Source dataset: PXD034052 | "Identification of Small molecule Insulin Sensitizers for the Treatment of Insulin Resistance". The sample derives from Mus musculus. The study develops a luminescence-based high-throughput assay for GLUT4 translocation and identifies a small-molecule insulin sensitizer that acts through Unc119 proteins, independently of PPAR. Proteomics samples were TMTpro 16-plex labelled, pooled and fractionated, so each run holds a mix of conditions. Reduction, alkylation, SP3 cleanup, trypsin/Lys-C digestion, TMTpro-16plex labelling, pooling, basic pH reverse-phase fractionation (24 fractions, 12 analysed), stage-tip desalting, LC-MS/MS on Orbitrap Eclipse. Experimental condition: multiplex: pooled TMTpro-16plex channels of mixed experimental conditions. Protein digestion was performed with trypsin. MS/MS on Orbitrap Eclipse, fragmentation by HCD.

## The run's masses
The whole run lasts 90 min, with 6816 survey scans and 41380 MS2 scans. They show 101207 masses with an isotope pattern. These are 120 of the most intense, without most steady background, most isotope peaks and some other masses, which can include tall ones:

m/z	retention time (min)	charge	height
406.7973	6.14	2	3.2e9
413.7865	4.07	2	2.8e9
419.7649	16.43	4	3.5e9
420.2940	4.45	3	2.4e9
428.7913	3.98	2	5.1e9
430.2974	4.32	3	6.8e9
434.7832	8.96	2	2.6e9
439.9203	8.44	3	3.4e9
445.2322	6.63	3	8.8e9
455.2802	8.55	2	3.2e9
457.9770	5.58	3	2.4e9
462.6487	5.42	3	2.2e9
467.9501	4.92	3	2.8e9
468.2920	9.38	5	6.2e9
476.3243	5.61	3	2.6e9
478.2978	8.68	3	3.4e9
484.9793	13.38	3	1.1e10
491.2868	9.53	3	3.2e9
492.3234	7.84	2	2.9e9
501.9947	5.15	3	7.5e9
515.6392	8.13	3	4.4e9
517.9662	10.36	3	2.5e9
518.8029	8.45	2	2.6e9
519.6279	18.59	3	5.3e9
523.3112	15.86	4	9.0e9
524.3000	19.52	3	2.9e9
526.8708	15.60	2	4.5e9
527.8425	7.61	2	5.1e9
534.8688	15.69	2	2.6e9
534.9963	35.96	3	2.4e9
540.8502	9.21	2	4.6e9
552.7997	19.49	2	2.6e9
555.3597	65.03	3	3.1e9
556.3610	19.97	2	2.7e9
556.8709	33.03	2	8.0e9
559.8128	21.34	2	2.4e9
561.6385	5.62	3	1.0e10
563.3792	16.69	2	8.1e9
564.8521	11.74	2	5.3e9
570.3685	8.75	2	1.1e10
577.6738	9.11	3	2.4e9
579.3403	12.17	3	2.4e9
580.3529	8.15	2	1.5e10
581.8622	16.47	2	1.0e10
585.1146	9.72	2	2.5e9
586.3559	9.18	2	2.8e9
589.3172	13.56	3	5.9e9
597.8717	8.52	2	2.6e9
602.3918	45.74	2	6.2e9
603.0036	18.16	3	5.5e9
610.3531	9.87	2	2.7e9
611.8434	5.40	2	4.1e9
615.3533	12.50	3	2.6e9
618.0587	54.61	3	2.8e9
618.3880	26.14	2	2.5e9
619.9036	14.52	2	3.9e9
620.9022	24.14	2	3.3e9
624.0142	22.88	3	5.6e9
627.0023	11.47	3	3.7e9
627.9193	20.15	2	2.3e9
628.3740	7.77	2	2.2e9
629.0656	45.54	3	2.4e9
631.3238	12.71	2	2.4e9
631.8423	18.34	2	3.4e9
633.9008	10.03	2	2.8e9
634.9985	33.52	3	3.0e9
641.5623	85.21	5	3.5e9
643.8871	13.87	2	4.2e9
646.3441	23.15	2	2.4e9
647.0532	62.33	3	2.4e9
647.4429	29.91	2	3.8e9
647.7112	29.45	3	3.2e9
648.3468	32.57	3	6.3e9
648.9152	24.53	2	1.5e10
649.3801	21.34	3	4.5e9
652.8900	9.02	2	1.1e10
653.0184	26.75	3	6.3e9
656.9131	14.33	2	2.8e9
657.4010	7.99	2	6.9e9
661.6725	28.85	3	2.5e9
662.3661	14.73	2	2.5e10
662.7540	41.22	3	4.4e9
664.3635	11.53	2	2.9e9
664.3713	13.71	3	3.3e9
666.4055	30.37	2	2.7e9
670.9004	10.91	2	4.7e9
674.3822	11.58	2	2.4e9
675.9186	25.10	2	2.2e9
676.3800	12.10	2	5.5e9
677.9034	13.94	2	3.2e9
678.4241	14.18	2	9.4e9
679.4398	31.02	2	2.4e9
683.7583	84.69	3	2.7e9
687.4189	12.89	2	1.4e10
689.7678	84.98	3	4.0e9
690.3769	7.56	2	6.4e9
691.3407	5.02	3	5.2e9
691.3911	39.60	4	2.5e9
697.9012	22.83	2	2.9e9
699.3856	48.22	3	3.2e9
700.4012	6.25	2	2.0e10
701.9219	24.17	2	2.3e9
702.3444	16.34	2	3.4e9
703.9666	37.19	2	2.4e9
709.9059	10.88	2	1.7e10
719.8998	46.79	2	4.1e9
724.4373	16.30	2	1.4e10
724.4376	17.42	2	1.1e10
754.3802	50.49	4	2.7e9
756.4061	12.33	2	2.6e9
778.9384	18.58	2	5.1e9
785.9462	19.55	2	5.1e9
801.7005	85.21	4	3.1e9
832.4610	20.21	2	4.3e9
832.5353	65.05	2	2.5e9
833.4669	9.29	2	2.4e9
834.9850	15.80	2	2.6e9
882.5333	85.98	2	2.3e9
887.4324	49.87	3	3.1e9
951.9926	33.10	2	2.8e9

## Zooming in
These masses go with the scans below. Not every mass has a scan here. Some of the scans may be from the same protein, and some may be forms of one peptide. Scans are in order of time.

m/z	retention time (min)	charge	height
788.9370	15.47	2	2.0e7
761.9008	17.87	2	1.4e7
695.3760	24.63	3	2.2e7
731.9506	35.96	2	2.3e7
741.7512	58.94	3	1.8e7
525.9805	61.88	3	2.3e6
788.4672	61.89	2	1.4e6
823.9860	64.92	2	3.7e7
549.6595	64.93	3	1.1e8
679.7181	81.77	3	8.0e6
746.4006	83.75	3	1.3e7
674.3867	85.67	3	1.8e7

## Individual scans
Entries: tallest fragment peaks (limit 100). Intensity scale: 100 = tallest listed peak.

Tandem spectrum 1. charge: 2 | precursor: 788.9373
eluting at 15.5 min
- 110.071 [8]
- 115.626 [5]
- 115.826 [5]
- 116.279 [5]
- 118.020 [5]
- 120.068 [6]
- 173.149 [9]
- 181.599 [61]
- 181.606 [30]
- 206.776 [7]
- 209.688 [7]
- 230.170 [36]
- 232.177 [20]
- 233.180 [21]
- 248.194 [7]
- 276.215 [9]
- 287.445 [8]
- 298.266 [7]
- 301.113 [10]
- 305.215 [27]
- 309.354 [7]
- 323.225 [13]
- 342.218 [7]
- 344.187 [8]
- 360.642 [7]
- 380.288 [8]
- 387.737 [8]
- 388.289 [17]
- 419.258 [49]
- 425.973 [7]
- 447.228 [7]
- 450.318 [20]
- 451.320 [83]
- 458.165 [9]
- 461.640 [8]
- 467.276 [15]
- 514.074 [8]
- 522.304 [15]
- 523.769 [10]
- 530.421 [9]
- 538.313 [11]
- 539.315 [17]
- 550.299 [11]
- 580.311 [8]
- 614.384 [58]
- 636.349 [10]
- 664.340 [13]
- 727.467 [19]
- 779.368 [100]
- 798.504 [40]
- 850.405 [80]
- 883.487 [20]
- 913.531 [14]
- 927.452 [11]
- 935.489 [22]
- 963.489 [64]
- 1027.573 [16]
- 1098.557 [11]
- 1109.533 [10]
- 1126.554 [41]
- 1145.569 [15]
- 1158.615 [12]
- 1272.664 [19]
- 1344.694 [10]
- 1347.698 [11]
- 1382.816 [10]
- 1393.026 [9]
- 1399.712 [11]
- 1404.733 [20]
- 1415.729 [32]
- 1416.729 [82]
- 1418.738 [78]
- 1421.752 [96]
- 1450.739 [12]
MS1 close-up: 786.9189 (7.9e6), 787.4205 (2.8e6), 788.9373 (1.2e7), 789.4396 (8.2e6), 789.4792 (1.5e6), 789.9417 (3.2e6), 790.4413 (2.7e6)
Ion assignments:
- y_1, 451.320
- y_2, 614.384
- y_3, 727.467
- y_4, 798.504
- y_5, 913.531
- y_6, 1027.573
- y_7, 1158.615
- b_1, 419.258
- b_2, 550.299
- b_3, 664.340
- b_4, 779.368
- b_5, 850.405
- b_6, 963.489
- b_7, 1126.554
- b_7-NH3, 1109.533
- a_2, 522.304
- a_3, 636.349
- a_6, 935.489
- a_7, 1098.557
- internal NDA, 301.113
- cleaved tag, 305.215
Best match: (tmtpro)-NMNDALYK(tmtpro)
Confidence in the match: secure, 99%
Source protein: Serpin B6 (Serpinb6, Q60854)

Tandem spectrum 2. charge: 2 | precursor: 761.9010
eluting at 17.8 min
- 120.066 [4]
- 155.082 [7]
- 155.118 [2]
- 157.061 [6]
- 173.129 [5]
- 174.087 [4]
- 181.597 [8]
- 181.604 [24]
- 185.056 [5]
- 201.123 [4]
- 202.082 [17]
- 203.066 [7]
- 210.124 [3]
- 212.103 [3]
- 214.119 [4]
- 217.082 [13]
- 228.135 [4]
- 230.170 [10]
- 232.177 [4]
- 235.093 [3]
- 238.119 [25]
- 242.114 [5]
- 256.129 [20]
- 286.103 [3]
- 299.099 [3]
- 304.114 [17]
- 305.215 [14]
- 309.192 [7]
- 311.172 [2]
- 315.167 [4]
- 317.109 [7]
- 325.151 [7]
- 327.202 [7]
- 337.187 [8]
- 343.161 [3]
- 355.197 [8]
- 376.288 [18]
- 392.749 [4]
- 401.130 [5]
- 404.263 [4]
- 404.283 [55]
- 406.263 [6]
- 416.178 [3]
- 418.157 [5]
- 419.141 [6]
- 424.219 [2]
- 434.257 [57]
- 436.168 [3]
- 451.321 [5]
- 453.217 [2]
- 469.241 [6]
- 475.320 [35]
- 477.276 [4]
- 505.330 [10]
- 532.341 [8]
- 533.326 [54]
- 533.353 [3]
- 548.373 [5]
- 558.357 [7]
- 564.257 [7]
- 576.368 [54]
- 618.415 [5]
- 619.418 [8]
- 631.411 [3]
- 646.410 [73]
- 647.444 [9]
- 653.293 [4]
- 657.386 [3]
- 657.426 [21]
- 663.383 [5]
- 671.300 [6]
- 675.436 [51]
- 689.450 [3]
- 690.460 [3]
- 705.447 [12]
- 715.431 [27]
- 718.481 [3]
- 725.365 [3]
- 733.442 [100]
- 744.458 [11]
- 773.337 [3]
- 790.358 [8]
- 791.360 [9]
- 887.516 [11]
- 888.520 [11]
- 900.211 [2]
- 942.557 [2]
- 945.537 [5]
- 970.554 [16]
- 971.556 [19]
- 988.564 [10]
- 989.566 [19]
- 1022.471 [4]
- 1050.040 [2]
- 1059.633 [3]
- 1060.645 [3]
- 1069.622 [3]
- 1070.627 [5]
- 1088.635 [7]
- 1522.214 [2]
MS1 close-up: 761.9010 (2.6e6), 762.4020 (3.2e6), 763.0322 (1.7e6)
Ion assignments:
- y_1, 120.066
- y_2, 235.093
- y_4, 436.168
- y_8, 790.358
- b_1, 434.257
- b_2, 533.326
- b_3, 646.410
- b_4, 733.442
- b_6, 887.516
- b_7, 988.564
- y_2-H2O, 217.082
- y_3-H2O, 304.114
- y_4-H2O, 418.157
- y_4-NH3, 419.141
- y_8-NH3, 773.337
- b_4-H2O, 715.431
- b_7-H2O, 970.554
- b_8-H2O, 1069.622
- a_1, 406.263
- a_2, 505.330
- a_3, 618.415
- a_4, 705.447
- internal PGT-H2O, 238.119
- internal SPG, 242.114
- internal PGT, 256.129
- internal NSD-H2O, 299.099
- internal TVN, 315.167
- internal NSD, 317.109
- internal SPGT, 343.161
- internal LSPG, 355.197
- internal VNSD, 416.178
- internal PGTVN, 469.241
- cleaved tag, 305.215
- b_6 13C, 888.520
- b_7-H2O 13C, 971.556
Best match: (tmtpro)-EVLSPGTVNSDT
Confidence in the match: secure, 99%
Source protein: Serpin B6 (Serpinb6, Q60854)

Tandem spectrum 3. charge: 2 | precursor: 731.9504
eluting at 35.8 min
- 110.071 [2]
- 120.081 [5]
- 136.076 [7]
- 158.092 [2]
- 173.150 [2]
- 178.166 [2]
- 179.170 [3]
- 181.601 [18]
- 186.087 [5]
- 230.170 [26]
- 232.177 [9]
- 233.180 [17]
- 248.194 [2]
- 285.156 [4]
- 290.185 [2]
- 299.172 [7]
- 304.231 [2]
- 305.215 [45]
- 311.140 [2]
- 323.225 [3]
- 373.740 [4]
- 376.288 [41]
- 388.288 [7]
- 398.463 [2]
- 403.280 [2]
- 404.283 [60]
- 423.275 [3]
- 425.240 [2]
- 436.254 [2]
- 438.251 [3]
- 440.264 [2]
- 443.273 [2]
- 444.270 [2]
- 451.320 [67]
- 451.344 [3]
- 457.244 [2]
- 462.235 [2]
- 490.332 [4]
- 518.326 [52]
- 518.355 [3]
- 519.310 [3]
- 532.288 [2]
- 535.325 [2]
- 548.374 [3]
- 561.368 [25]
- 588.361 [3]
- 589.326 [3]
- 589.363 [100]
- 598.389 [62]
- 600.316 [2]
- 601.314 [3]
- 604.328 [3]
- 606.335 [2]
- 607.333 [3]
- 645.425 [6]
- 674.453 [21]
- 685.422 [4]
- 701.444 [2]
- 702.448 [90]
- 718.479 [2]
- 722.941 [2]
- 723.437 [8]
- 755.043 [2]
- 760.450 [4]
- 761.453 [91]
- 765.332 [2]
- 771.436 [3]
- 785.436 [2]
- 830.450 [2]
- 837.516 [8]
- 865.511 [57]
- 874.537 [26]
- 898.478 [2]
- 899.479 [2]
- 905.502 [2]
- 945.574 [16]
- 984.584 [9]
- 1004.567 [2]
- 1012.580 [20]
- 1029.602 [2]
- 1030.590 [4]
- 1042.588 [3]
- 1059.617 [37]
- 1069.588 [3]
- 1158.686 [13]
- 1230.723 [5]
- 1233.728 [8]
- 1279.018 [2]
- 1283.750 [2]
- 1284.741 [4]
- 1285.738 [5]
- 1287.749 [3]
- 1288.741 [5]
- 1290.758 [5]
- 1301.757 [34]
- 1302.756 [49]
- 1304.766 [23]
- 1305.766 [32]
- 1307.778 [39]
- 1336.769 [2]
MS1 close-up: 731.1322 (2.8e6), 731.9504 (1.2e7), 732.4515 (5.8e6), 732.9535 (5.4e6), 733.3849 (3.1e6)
Ion assignments:
- y_1, 451.320
- y_2, 598.389
- y_3, 761.453
- y_4, 874.537
- y_5, 945.574
- y_6, 1059.617
- b_1, 404.283
- b_2, 518.326
- b_3, 589.363
- b_4, 702.448
- b_5, 865.511
- b_6, 1012.580
- y_6-NH3, 1042.588
- b_4-NH3, 685.422
- a_1, 376.288
- a_2, 490.332
- a_3, 561.368
- a_4, 674.453
- a_5, 837.516
- a_6, 984.584
- precursor-H2O++, 722.941
- precursor-NH3++, 723.437
- internal NA-CO, 158.092
- internal NA, 186.087
- internal NAI, 299.172
- internal YF, 311.140
- internal NAIY, 462.235
- Imm-F, 120.081
- Imm-Y, 136.076
- cleaved tag, 305.215
Best match: (tmtpro)-VNAIYFK(tmtpro)
Confidence in the match: favoured, 70%
Other candidates: (tmtpro)-VNALYFK(tmtpro) - outside chance, 30%
Source protein: Serpin B6 (Serpinb6, Q60854) (or a close relative)

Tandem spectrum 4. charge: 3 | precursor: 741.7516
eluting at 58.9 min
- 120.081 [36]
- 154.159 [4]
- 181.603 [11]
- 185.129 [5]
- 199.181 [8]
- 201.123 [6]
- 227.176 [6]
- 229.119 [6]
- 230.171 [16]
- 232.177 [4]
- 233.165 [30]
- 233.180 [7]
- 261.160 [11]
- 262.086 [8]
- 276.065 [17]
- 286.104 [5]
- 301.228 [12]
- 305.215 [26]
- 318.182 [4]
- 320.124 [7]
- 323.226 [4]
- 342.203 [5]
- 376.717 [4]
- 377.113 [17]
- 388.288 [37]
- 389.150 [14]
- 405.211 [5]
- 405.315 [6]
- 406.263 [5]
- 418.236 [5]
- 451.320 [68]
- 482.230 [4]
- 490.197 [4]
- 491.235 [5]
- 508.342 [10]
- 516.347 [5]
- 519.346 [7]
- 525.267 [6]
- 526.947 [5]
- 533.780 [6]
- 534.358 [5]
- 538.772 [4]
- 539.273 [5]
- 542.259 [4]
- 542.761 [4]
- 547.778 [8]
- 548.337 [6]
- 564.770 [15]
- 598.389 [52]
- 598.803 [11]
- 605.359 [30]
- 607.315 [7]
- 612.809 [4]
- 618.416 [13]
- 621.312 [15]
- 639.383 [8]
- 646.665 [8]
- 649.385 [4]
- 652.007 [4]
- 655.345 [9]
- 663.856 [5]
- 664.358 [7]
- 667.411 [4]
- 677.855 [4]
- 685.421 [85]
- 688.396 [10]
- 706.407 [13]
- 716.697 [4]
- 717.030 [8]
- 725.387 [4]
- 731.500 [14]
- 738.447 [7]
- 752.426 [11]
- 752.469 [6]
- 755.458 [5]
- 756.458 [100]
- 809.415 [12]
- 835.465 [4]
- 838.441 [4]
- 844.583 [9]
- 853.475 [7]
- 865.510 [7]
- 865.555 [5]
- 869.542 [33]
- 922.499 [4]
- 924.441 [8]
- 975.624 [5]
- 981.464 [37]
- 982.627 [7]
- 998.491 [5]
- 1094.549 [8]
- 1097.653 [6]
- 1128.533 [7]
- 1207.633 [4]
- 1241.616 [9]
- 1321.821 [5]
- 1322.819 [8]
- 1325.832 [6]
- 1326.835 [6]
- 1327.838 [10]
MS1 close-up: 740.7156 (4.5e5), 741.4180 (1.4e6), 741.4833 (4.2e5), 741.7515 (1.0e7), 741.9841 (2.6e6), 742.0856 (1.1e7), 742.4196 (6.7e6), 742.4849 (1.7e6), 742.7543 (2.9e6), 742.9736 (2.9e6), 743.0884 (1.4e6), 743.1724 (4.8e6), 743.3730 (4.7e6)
Ion assignments:
- y_1, 451.320
- y_2, 598.389
- y_3, 685.421
- y_4, 756.458
- y_5, 869.542
- y_6, 982.627
- y_7, 1097.653
- b_2, 261.160
- b_3, 318.182
- b_5, 865.510
- b_8, 1241.616
- b_8++, 621.312
- b_9++, 677.855
- y_3-H2O, 667.411
- y_4-H2O, 738.447
- b_10-H2O++, 725.387
- a_2, 233.165
- internal LA, 185.129
- internal LL-CO, 199.181
- internal DL-CO, 201.123
- internal LL, 227.176
- internal DL, 229.119
- internal TC(cam), 262.086
- internal C(cam)D, 276.065
- internal FGD, 320.124
- internal DLL, 342.203
- internal TC(cam)D, 377.113
- internal C(cam)DL, 389.150
- internal TC(cam)DL, 490.197
- internal K(tmtpro)T-H2O, 516.347
- internal K(tmtpro)T, 534.358
- internal DK(tmtpro), 548.337
- internal GDK(tmtpro), 605.359
- internal DK(tmtpro)T, 649.385
- internal GDK(tmtpro)T, 706.407
- internal FGDK(tmtpro), 752.426
- internal DK(tmtpro)TC(cam), 809.415
- Imm-F, 120.081
- cleaved tag, 305.215
Best match: LFGDK(tmtpro)TC(cam)DLLASFK(tmtpro)
Confidence in the match: secure, 99%
Source protein: Serpin B6 (Serpinb6, Q60854)

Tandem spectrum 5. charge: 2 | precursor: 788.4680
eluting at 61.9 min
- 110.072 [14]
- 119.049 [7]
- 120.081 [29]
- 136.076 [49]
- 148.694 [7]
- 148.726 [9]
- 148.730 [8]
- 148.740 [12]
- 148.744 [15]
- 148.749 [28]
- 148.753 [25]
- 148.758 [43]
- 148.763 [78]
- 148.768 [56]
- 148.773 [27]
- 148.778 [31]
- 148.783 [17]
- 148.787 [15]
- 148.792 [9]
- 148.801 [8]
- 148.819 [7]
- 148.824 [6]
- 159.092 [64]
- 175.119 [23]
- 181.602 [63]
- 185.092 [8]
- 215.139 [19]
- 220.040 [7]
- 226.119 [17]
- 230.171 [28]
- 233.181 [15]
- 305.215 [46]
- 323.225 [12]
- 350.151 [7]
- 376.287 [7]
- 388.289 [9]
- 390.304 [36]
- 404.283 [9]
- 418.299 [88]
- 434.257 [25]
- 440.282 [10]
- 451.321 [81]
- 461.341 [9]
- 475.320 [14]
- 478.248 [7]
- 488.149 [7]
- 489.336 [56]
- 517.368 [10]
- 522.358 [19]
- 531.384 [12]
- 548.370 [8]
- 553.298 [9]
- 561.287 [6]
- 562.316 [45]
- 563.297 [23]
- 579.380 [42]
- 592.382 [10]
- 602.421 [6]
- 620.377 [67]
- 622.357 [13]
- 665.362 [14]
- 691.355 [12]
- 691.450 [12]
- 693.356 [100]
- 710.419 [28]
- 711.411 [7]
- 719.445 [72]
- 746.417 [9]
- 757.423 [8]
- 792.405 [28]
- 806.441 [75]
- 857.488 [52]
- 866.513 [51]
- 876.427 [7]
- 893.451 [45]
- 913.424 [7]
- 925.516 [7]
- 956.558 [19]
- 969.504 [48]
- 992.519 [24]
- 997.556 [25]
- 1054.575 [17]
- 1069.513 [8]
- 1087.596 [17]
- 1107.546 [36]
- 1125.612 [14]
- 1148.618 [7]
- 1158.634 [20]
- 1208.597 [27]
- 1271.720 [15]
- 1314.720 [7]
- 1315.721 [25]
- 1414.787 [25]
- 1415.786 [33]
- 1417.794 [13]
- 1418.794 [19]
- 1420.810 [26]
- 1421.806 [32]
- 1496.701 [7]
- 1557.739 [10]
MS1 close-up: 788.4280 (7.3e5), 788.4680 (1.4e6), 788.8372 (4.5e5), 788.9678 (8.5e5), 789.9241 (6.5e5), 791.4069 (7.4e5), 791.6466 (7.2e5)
Ion assignments:
- y_1, 451.321
- y_2, 522.358
- y_3, 579.380
- y_4, 710.419
- y_5, 857.488
- y_6, 956.558
- y_7, 1087.596
- y_8, 1158.634
- b_1, 418.299
- b_2, 489.336
- b_3, 620.377
- b_4, 719.445
- b_5, 866.513
- b_6, 997.556
- b_7, 1054.575
- b_8, 1125.612
- a_1, 390.304
- a_2, 461.341
- a_3, 592.382
- a_4, 691.450
- Imm-F, 120.081
- cleaved tag, 305.215
Best match: (tmtpro)-LAMVFMGAK(tmtpro)
Confidence in the match: secure, 99%
Source protein: Serpin B6 (Serpinb6, Q60854)

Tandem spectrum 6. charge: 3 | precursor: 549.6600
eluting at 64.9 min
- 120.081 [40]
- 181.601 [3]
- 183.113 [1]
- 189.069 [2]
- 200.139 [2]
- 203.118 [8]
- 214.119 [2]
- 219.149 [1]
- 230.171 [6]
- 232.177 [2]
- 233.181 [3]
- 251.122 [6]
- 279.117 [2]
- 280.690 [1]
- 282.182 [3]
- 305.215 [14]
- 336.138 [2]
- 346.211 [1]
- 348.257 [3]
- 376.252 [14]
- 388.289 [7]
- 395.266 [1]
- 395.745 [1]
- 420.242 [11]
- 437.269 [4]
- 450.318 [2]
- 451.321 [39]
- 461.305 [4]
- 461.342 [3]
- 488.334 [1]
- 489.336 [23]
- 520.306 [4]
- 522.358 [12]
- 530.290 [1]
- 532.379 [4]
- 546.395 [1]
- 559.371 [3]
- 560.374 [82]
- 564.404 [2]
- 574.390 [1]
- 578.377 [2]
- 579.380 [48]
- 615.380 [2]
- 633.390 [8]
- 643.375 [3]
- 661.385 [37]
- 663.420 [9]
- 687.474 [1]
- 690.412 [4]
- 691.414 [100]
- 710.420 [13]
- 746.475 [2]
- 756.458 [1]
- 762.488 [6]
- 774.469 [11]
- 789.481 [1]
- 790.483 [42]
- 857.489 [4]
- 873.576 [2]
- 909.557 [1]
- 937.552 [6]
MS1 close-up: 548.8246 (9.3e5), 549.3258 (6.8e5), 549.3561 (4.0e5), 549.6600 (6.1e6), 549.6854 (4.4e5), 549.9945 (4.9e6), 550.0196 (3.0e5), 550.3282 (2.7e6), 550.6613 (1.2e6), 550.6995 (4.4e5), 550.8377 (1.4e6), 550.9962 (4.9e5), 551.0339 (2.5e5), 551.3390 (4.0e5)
Against scan 5, the neutral mass is about 71.04 Da heavier. Shared peaks include scan 5's y_1, y_2, y_3, y_4 and y_5. Shifted by that mass: scan 5's b_1 to 489.336 (b_2 here), b_2 to 560.374 (b_3 here), b_3 to 691.414 (b_4 here), b_4 to 790.483 (b_5 here), b_5 to 937.552 (b_6 here).
Ion assignments:
- y_1, 451.321
- y_2, 522.358
- y_3, 579.380
- y_4, 710.420
- y_5, 857.489
- b_1, 376.252
- b_2, 489.336
- b_3, 560.374
- b_4, 691.414
- b_5, 790.483
- b_6, 937.552
- a_1, 348.257
- a_2, 461.342
- a_3, 532.379
- a_4, 663.420
- a_5, 762.488
- a_6, 909.557
- internal MG, 189.069
- internal FM-CO, 251.122
- internal FM, 279.117
- internal FMG, 336.138
- Imm-F, 120.081
- cleaved tag, 305.215
Best match: (tmtpro)-ALAMVFMGAK(tmtpro)
Confidence in the match: secure, 99%
Source protein: Serpin B6 (Serpinb6, Q60854)

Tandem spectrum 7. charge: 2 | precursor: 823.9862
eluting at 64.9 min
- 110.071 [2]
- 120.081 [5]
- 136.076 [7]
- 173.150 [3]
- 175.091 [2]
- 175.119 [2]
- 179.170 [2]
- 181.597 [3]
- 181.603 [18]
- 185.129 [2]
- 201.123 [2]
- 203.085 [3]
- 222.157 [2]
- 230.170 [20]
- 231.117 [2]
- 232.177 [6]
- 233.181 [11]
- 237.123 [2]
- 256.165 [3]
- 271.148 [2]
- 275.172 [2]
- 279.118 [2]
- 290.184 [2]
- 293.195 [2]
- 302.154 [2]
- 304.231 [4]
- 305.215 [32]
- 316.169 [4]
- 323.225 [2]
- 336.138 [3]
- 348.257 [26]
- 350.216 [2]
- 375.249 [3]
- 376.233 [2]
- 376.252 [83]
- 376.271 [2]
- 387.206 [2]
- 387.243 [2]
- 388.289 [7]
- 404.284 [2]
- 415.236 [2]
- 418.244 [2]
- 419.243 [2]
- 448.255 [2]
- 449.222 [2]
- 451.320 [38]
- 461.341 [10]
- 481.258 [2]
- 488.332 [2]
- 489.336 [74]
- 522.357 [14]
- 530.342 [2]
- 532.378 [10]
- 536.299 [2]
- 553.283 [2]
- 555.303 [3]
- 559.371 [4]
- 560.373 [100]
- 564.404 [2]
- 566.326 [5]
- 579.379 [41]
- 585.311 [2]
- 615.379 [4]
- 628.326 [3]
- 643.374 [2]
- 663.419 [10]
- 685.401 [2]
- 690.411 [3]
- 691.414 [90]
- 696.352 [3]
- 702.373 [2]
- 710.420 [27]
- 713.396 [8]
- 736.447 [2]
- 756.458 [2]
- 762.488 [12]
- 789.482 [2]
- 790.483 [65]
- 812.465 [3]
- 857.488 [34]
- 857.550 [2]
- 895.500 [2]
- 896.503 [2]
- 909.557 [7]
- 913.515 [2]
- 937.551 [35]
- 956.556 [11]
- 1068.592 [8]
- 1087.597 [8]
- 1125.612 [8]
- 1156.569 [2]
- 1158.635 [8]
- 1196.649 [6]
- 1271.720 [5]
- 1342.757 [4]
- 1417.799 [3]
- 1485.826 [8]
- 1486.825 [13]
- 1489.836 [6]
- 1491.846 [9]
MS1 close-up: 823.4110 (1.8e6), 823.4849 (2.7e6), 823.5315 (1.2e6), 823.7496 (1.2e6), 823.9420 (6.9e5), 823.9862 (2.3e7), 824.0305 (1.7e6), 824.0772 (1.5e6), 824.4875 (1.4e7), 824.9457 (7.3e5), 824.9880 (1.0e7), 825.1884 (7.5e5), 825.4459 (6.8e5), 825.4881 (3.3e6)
The same neutral mass as scan 6, in a different charge state and at about the same time. Shared peaks include that scan's b_4, b_5, b_6, y_1, y_2, y_3, y_4 and y_5.
Ion assignments:
- y_1, 451.320
- y_2, 522.357
- y_3, 579.379
- y_4, 710.420
- y_5, 857.488
- y_6, 956.556
- y_7, 1087.597
- y_8, 1158.635
- y_9, 1271.720
- b_1, 376.252
- b_2, 489.336
- b_3, 560.373
- b_4, 691.414
- b_5, 790.483
- b_6, 937.551
- b_7, 1068.592
- b_8, 1125.612
- b_9, 1196.649
- a_1, 348.257
- a_2, 461.341
- a_3, 532.378
- a_4, 663.419
- a_5, 762.488
- a_6, 909.557
- internal AM-CO, 175.091
- internal LA, 185.129
- internal AM, 203.085
- internal MV, 231.117
- internal FM, 279.118
- internal AMV, 302.154
- internal LAM, 316.169
- internal FMG, 336.138
- internal LAMV, 415.236
- internal AMVF, 449.222
- Imm-F, 120.081
- cleaved tag, 305.215
Best match: (tmtpro)-ALAMVFMGAK(tmtpro)
Confidence in the match: secure, 99%
Source protein: Serpin B6 (Serpinb6, Q60854)

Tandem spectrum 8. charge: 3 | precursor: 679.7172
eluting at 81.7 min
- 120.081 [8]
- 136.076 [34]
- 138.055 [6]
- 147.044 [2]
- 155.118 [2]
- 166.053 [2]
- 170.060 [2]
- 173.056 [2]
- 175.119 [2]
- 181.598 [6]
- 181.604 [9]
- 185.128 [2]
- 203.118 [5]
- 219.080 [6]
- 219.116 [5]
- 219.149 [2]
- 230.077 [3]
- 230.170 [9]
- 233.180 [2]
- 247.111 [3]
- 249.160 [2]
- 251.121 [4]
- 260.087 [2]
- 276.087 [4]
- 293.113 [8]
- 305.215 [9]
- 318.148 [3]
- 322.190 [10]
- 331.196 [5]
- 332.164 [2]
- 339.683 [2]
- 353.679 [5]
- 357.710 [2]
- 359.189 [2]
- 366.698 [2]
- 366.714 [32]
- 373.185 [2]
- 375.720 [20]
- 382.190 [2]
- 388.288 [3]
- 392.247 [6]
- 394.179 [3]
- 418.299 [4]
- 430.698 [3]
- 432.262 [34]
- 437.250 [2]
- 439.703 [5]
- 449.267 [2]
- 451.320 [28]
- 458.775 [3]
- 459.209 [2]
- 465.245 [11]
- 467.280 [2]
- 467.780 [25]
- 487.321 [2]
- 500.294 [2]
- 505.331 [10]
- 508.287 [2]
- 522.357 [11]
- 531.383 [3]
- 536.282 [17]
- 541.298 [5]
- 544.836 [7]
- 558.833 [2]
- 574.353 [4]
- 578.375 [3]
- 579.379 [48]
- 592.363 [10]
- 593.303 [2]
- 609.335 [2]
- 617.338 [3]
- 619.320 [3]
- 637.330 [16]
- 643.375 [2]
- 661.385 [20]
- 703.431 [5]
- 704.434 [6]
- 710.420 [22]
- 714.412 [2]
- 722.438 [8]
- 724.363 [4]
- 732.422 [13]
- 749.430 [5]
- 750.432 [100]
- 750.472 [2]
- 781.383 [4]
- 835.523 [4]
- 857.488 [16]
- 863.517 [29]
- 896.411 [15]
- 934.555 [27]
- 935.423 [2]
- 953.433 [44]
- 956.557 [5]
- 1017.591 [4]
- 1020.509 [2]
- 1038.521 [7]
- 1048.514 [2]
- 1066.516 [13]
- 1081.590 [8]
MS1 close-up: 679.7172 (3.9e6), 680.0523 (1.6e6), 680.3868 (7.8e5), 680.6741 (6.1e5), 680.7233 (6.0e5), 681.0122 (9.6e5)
Relative to scan 6, the neutral mass is about 390.17 Da heavier. Recurring here: scan 6's y_1, y_2, y_3, y_4 and y_5. Shifted by that mass: that scan's b_4 to 1081.590 (b_8 here).
Ion assignments:
- y_1, 451.320
- y_2, 522.357
- y_3, 579.379
- y_4, 710.420
- y_5, 857.488
- y_6, 956.557
- b_1, 392.247
- b_2, 505.331
- b_3, 592.363
- b_5, 750.432
- b_6, 863.517
- b_7, 934.555
- b_8, 1081.590
- b_2-H2O, 487.321
- b_3-H2O, 574.353
- b_4-H2O, 661.385
- b_5-H2O, 732.422
- b_8-CH4SO, 1017.591
- a_5, 722.438
- a_6, 835.523
- internal AL, 185.128
- internal AM(ox), 219.080
- internal M(ox)V-CO, 219.116
- internal M(ox)V, 247.111
- internal AM(ox)V, 318.148
- internal LAM(ox), 332.164
- internal M(ox)VF, 394.179
- Imm-F, 120.081
- cleaved tag, 305.215
Best match: (tmtpro)-SISSALAM(ox)VFMGAK(tmtpro)
Confidence in the match: secure, 99%
Source protein: Serpin B6 (Serpinb6, Q60854)

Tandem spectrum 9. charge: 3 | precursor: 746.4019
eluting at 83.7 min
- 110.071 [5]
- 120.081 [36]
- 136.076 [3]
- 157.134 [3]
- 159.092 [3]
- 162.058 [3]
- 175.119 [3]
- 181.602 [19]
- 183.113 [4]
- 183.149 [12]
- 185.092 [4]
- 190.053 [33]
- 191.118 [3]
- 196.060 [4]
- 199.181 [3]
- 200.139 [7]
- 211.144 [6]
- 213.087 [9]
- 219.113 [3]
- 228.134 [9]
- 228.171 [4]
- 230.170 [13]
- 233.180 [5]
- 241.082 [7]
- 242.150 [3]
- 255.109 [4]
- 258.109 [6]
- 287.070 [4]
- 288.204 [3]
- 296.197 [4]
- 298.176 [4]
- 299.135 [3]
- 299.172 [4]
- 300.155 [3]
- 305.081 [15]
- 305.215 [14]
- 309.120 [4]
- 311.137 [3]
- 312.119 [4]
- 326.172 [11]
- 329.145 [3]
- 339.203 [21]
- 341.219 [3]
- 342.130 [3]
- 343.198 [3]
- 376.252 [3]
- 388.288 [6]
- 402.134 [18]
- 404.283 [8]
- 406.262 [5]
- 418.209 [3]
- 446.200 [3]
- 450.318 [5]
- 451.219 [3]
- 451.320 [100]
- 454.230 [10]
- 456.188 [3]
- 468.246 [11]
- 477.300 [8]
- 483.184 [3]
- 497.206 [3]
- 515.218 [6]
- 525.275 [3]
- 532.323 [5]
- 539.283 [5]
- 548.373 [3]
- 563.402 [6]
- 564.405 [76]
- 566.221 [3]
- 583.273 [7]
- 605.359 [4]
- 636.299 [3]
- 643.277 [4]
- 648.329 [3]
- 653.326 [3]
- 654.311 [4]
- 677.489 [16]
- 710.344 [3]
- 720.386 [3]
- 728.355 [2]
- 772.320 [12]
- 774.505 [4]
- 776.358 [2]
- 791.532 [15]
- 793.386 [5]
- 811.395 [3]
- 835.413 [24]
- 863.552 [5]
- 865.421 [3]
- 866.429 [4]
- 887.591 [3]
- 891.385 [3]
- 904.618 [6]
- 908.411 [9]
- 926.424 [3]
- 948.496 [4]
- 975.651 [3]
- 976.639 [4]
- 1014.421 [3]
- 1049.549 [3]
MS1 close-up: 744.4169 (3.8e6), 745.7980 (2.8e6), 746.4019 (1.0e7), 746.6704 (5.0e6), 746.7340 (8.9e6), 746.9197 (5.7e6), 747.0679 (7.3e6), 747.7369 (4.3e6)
Ion assignments:
- y_1, 451.320
- y_2, 564.405
- y_3, 677.489
- y_4, 791.532
- y_5, 904.618
- y_6, 975.651
- b_1, 190.053
- b_2, 305.081
- b_3, 402.134
- b_4, 515.218
- b_5, 643.277
- b_6, 772.320
- b_9, 1014.421
- y_4-NH3, 774.505
- y_5-NH3, 887.591
- b_2-CH4SO, 241.082
- b_2-H2O, 287.070
- b_4-CH4SO, 451.219
- b_4-H2O, 497.206
- a_1, 162.058
- internal PL-CO, 183.149
- internal DP-CO, 185.092
- internal FA-CO, 191.118
- internal LN-CO, 200.139
- internal PL, 211.144
- internal DP, 213.087
- internal FA, 219.113
- internal LN, 228.134
- internal LQ, 242.150
- internal QE, 258.109
- internal ALN, 299.172
- internal QEA-H2O, 311.137
- internal DPL, 326.172
- internal QEA, 329.145
- internal PLQ, 339.203
- internal LNL, 341.219
- internal DPLQ, 454.230
- internal PLQE, 468.246
- internal PLQEA, 539.283
- internal PLQEAN, 653.326
- Imm-F, 120.081
- cleaved tag, 305.215
Best match: (ac)-M(ox)DPLQEANGTFALNLLK(tmtpro)
Confidence in the match: secure, 99%
Source protein: Serpin B6 (Serpinb6, Q60854)

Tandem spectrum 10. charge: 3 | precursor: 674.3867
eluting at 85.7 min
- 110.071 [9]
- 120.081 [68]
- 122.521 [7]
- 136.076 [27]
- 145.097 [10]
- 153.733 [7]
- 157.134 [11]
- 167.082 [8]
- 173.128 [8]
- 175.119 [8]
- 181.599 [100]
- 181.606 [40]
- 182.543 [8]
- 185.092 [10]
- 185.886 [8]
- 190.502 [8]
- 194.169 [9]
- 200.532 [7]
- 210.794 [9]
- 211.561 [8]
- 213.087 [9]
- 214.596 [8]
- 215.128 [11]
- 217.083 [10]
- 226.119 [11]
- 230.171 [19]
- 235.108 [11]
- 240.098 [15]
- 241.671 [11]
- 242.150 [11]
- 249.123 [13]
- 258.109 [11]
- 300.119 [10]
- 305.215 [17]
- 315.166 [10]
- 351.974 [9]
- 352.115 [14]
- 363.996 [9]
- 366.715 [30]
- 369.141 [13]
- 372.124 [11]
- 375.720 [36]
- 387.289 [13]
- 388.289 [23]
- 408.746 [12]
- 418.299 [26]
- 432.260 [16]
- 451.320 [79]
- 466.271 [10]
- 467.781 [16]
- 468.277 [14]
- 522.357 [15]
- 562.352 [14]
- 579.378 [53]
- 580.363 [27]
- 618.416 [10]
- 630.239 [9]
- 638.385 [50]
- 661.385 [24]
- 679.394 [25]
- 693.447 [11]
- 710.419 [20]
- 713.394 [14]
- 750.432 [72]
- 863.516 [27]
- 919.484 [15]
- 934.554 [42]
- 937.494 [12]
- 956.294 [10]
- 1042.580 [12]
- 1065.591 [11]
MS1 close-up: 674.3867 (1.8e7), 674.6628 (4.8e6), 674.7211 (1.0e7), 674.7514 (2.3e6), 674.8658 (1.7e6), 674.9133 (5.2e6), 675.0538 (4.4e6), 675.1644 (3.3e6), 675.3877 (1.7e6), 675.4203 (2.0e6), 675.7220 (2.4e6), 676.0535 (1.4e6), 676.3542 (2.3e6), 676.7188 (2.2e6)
Against scan 8, this peptide measures about 15.99 Da lighter. The peaks in common include that scan's b_5, b_6, b_7, y_1, y_2, y_3 and y_4. Moved by the same mass: scan 8's b_8 to 1065.591.
Ion assignments:
- y_1, 451.320
- y_2, 522.357
- y_3, 579.378
- y_4, 710.419
- b_4, 679.394
- b_5, 750.432
- b_6, 863.516
- b_7, 934.554
- b_8, 1065.591
- y_3-NH3, 562.352
- b_4-H2O, 661.385
- Imm-F, 120.081
- cleaved tag, 305.215
Best match: (tmtpro)-SISSALAMVFMGAK(tmtpro)
Confidence in the match: secure, 98%
Source protein: Serpin B6 (Serpinb6, Q60854)

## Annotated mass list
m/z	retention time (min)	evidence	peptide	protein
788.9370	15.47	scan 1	(tmtpro)-NMNDALYK(tmtpro)	Serpinb6
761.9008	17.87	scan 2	(tmtpro)-EVLSPGTVNSDT	Serpinb6
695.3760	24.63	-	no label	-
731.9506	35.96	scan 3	(tmtpro)-VNAIYFK(tmtpro) (I or L uncertain)	Serpinb6 (or a close relative)
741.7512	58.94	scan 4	LFGDK(tmtpro)TC(cam)DLLASFK(tmtpro)	Serpinb6
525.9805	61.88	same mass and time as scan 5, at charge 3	(tmtpro)-LAMVFMGAK(tmtpro)	Serpinb6
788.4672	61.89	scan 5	(tmtpro)-LAMVFMGAK(tmtpro)	Serpinb6
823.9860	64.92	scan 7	(tmtpro)-ALAMVFMGAK(tmtpro)	Serpinb6
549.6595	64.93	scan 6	(tmtpro)-ALAMVFMGAK(tmtpro)	Serpinb6
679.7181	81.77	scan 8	(tmtpro)-SISSALAM(ox)VFMGAK(tmtpro)	Serpinb6
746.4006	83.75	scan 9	(ac)-M(ox)DPLQEANGTFALNLLK(tmtpro)	Serpinb6
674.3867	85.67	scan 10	(tmtpro)-SISSALAMVFMGAK(tmtpro)	Serpinb6

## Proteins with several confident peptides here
- Scans 1, 2, 3, 4, 5, 6, 7, 8, 9 and 10: 8 peptides of Serpin B6 (Serpinb6, Q60854). These scans cover residues 1-17, 33-46, 96-109, 150-161, 166-172 and 283-290 of its 378 residues. 1 of the peptides could also come from a close relative.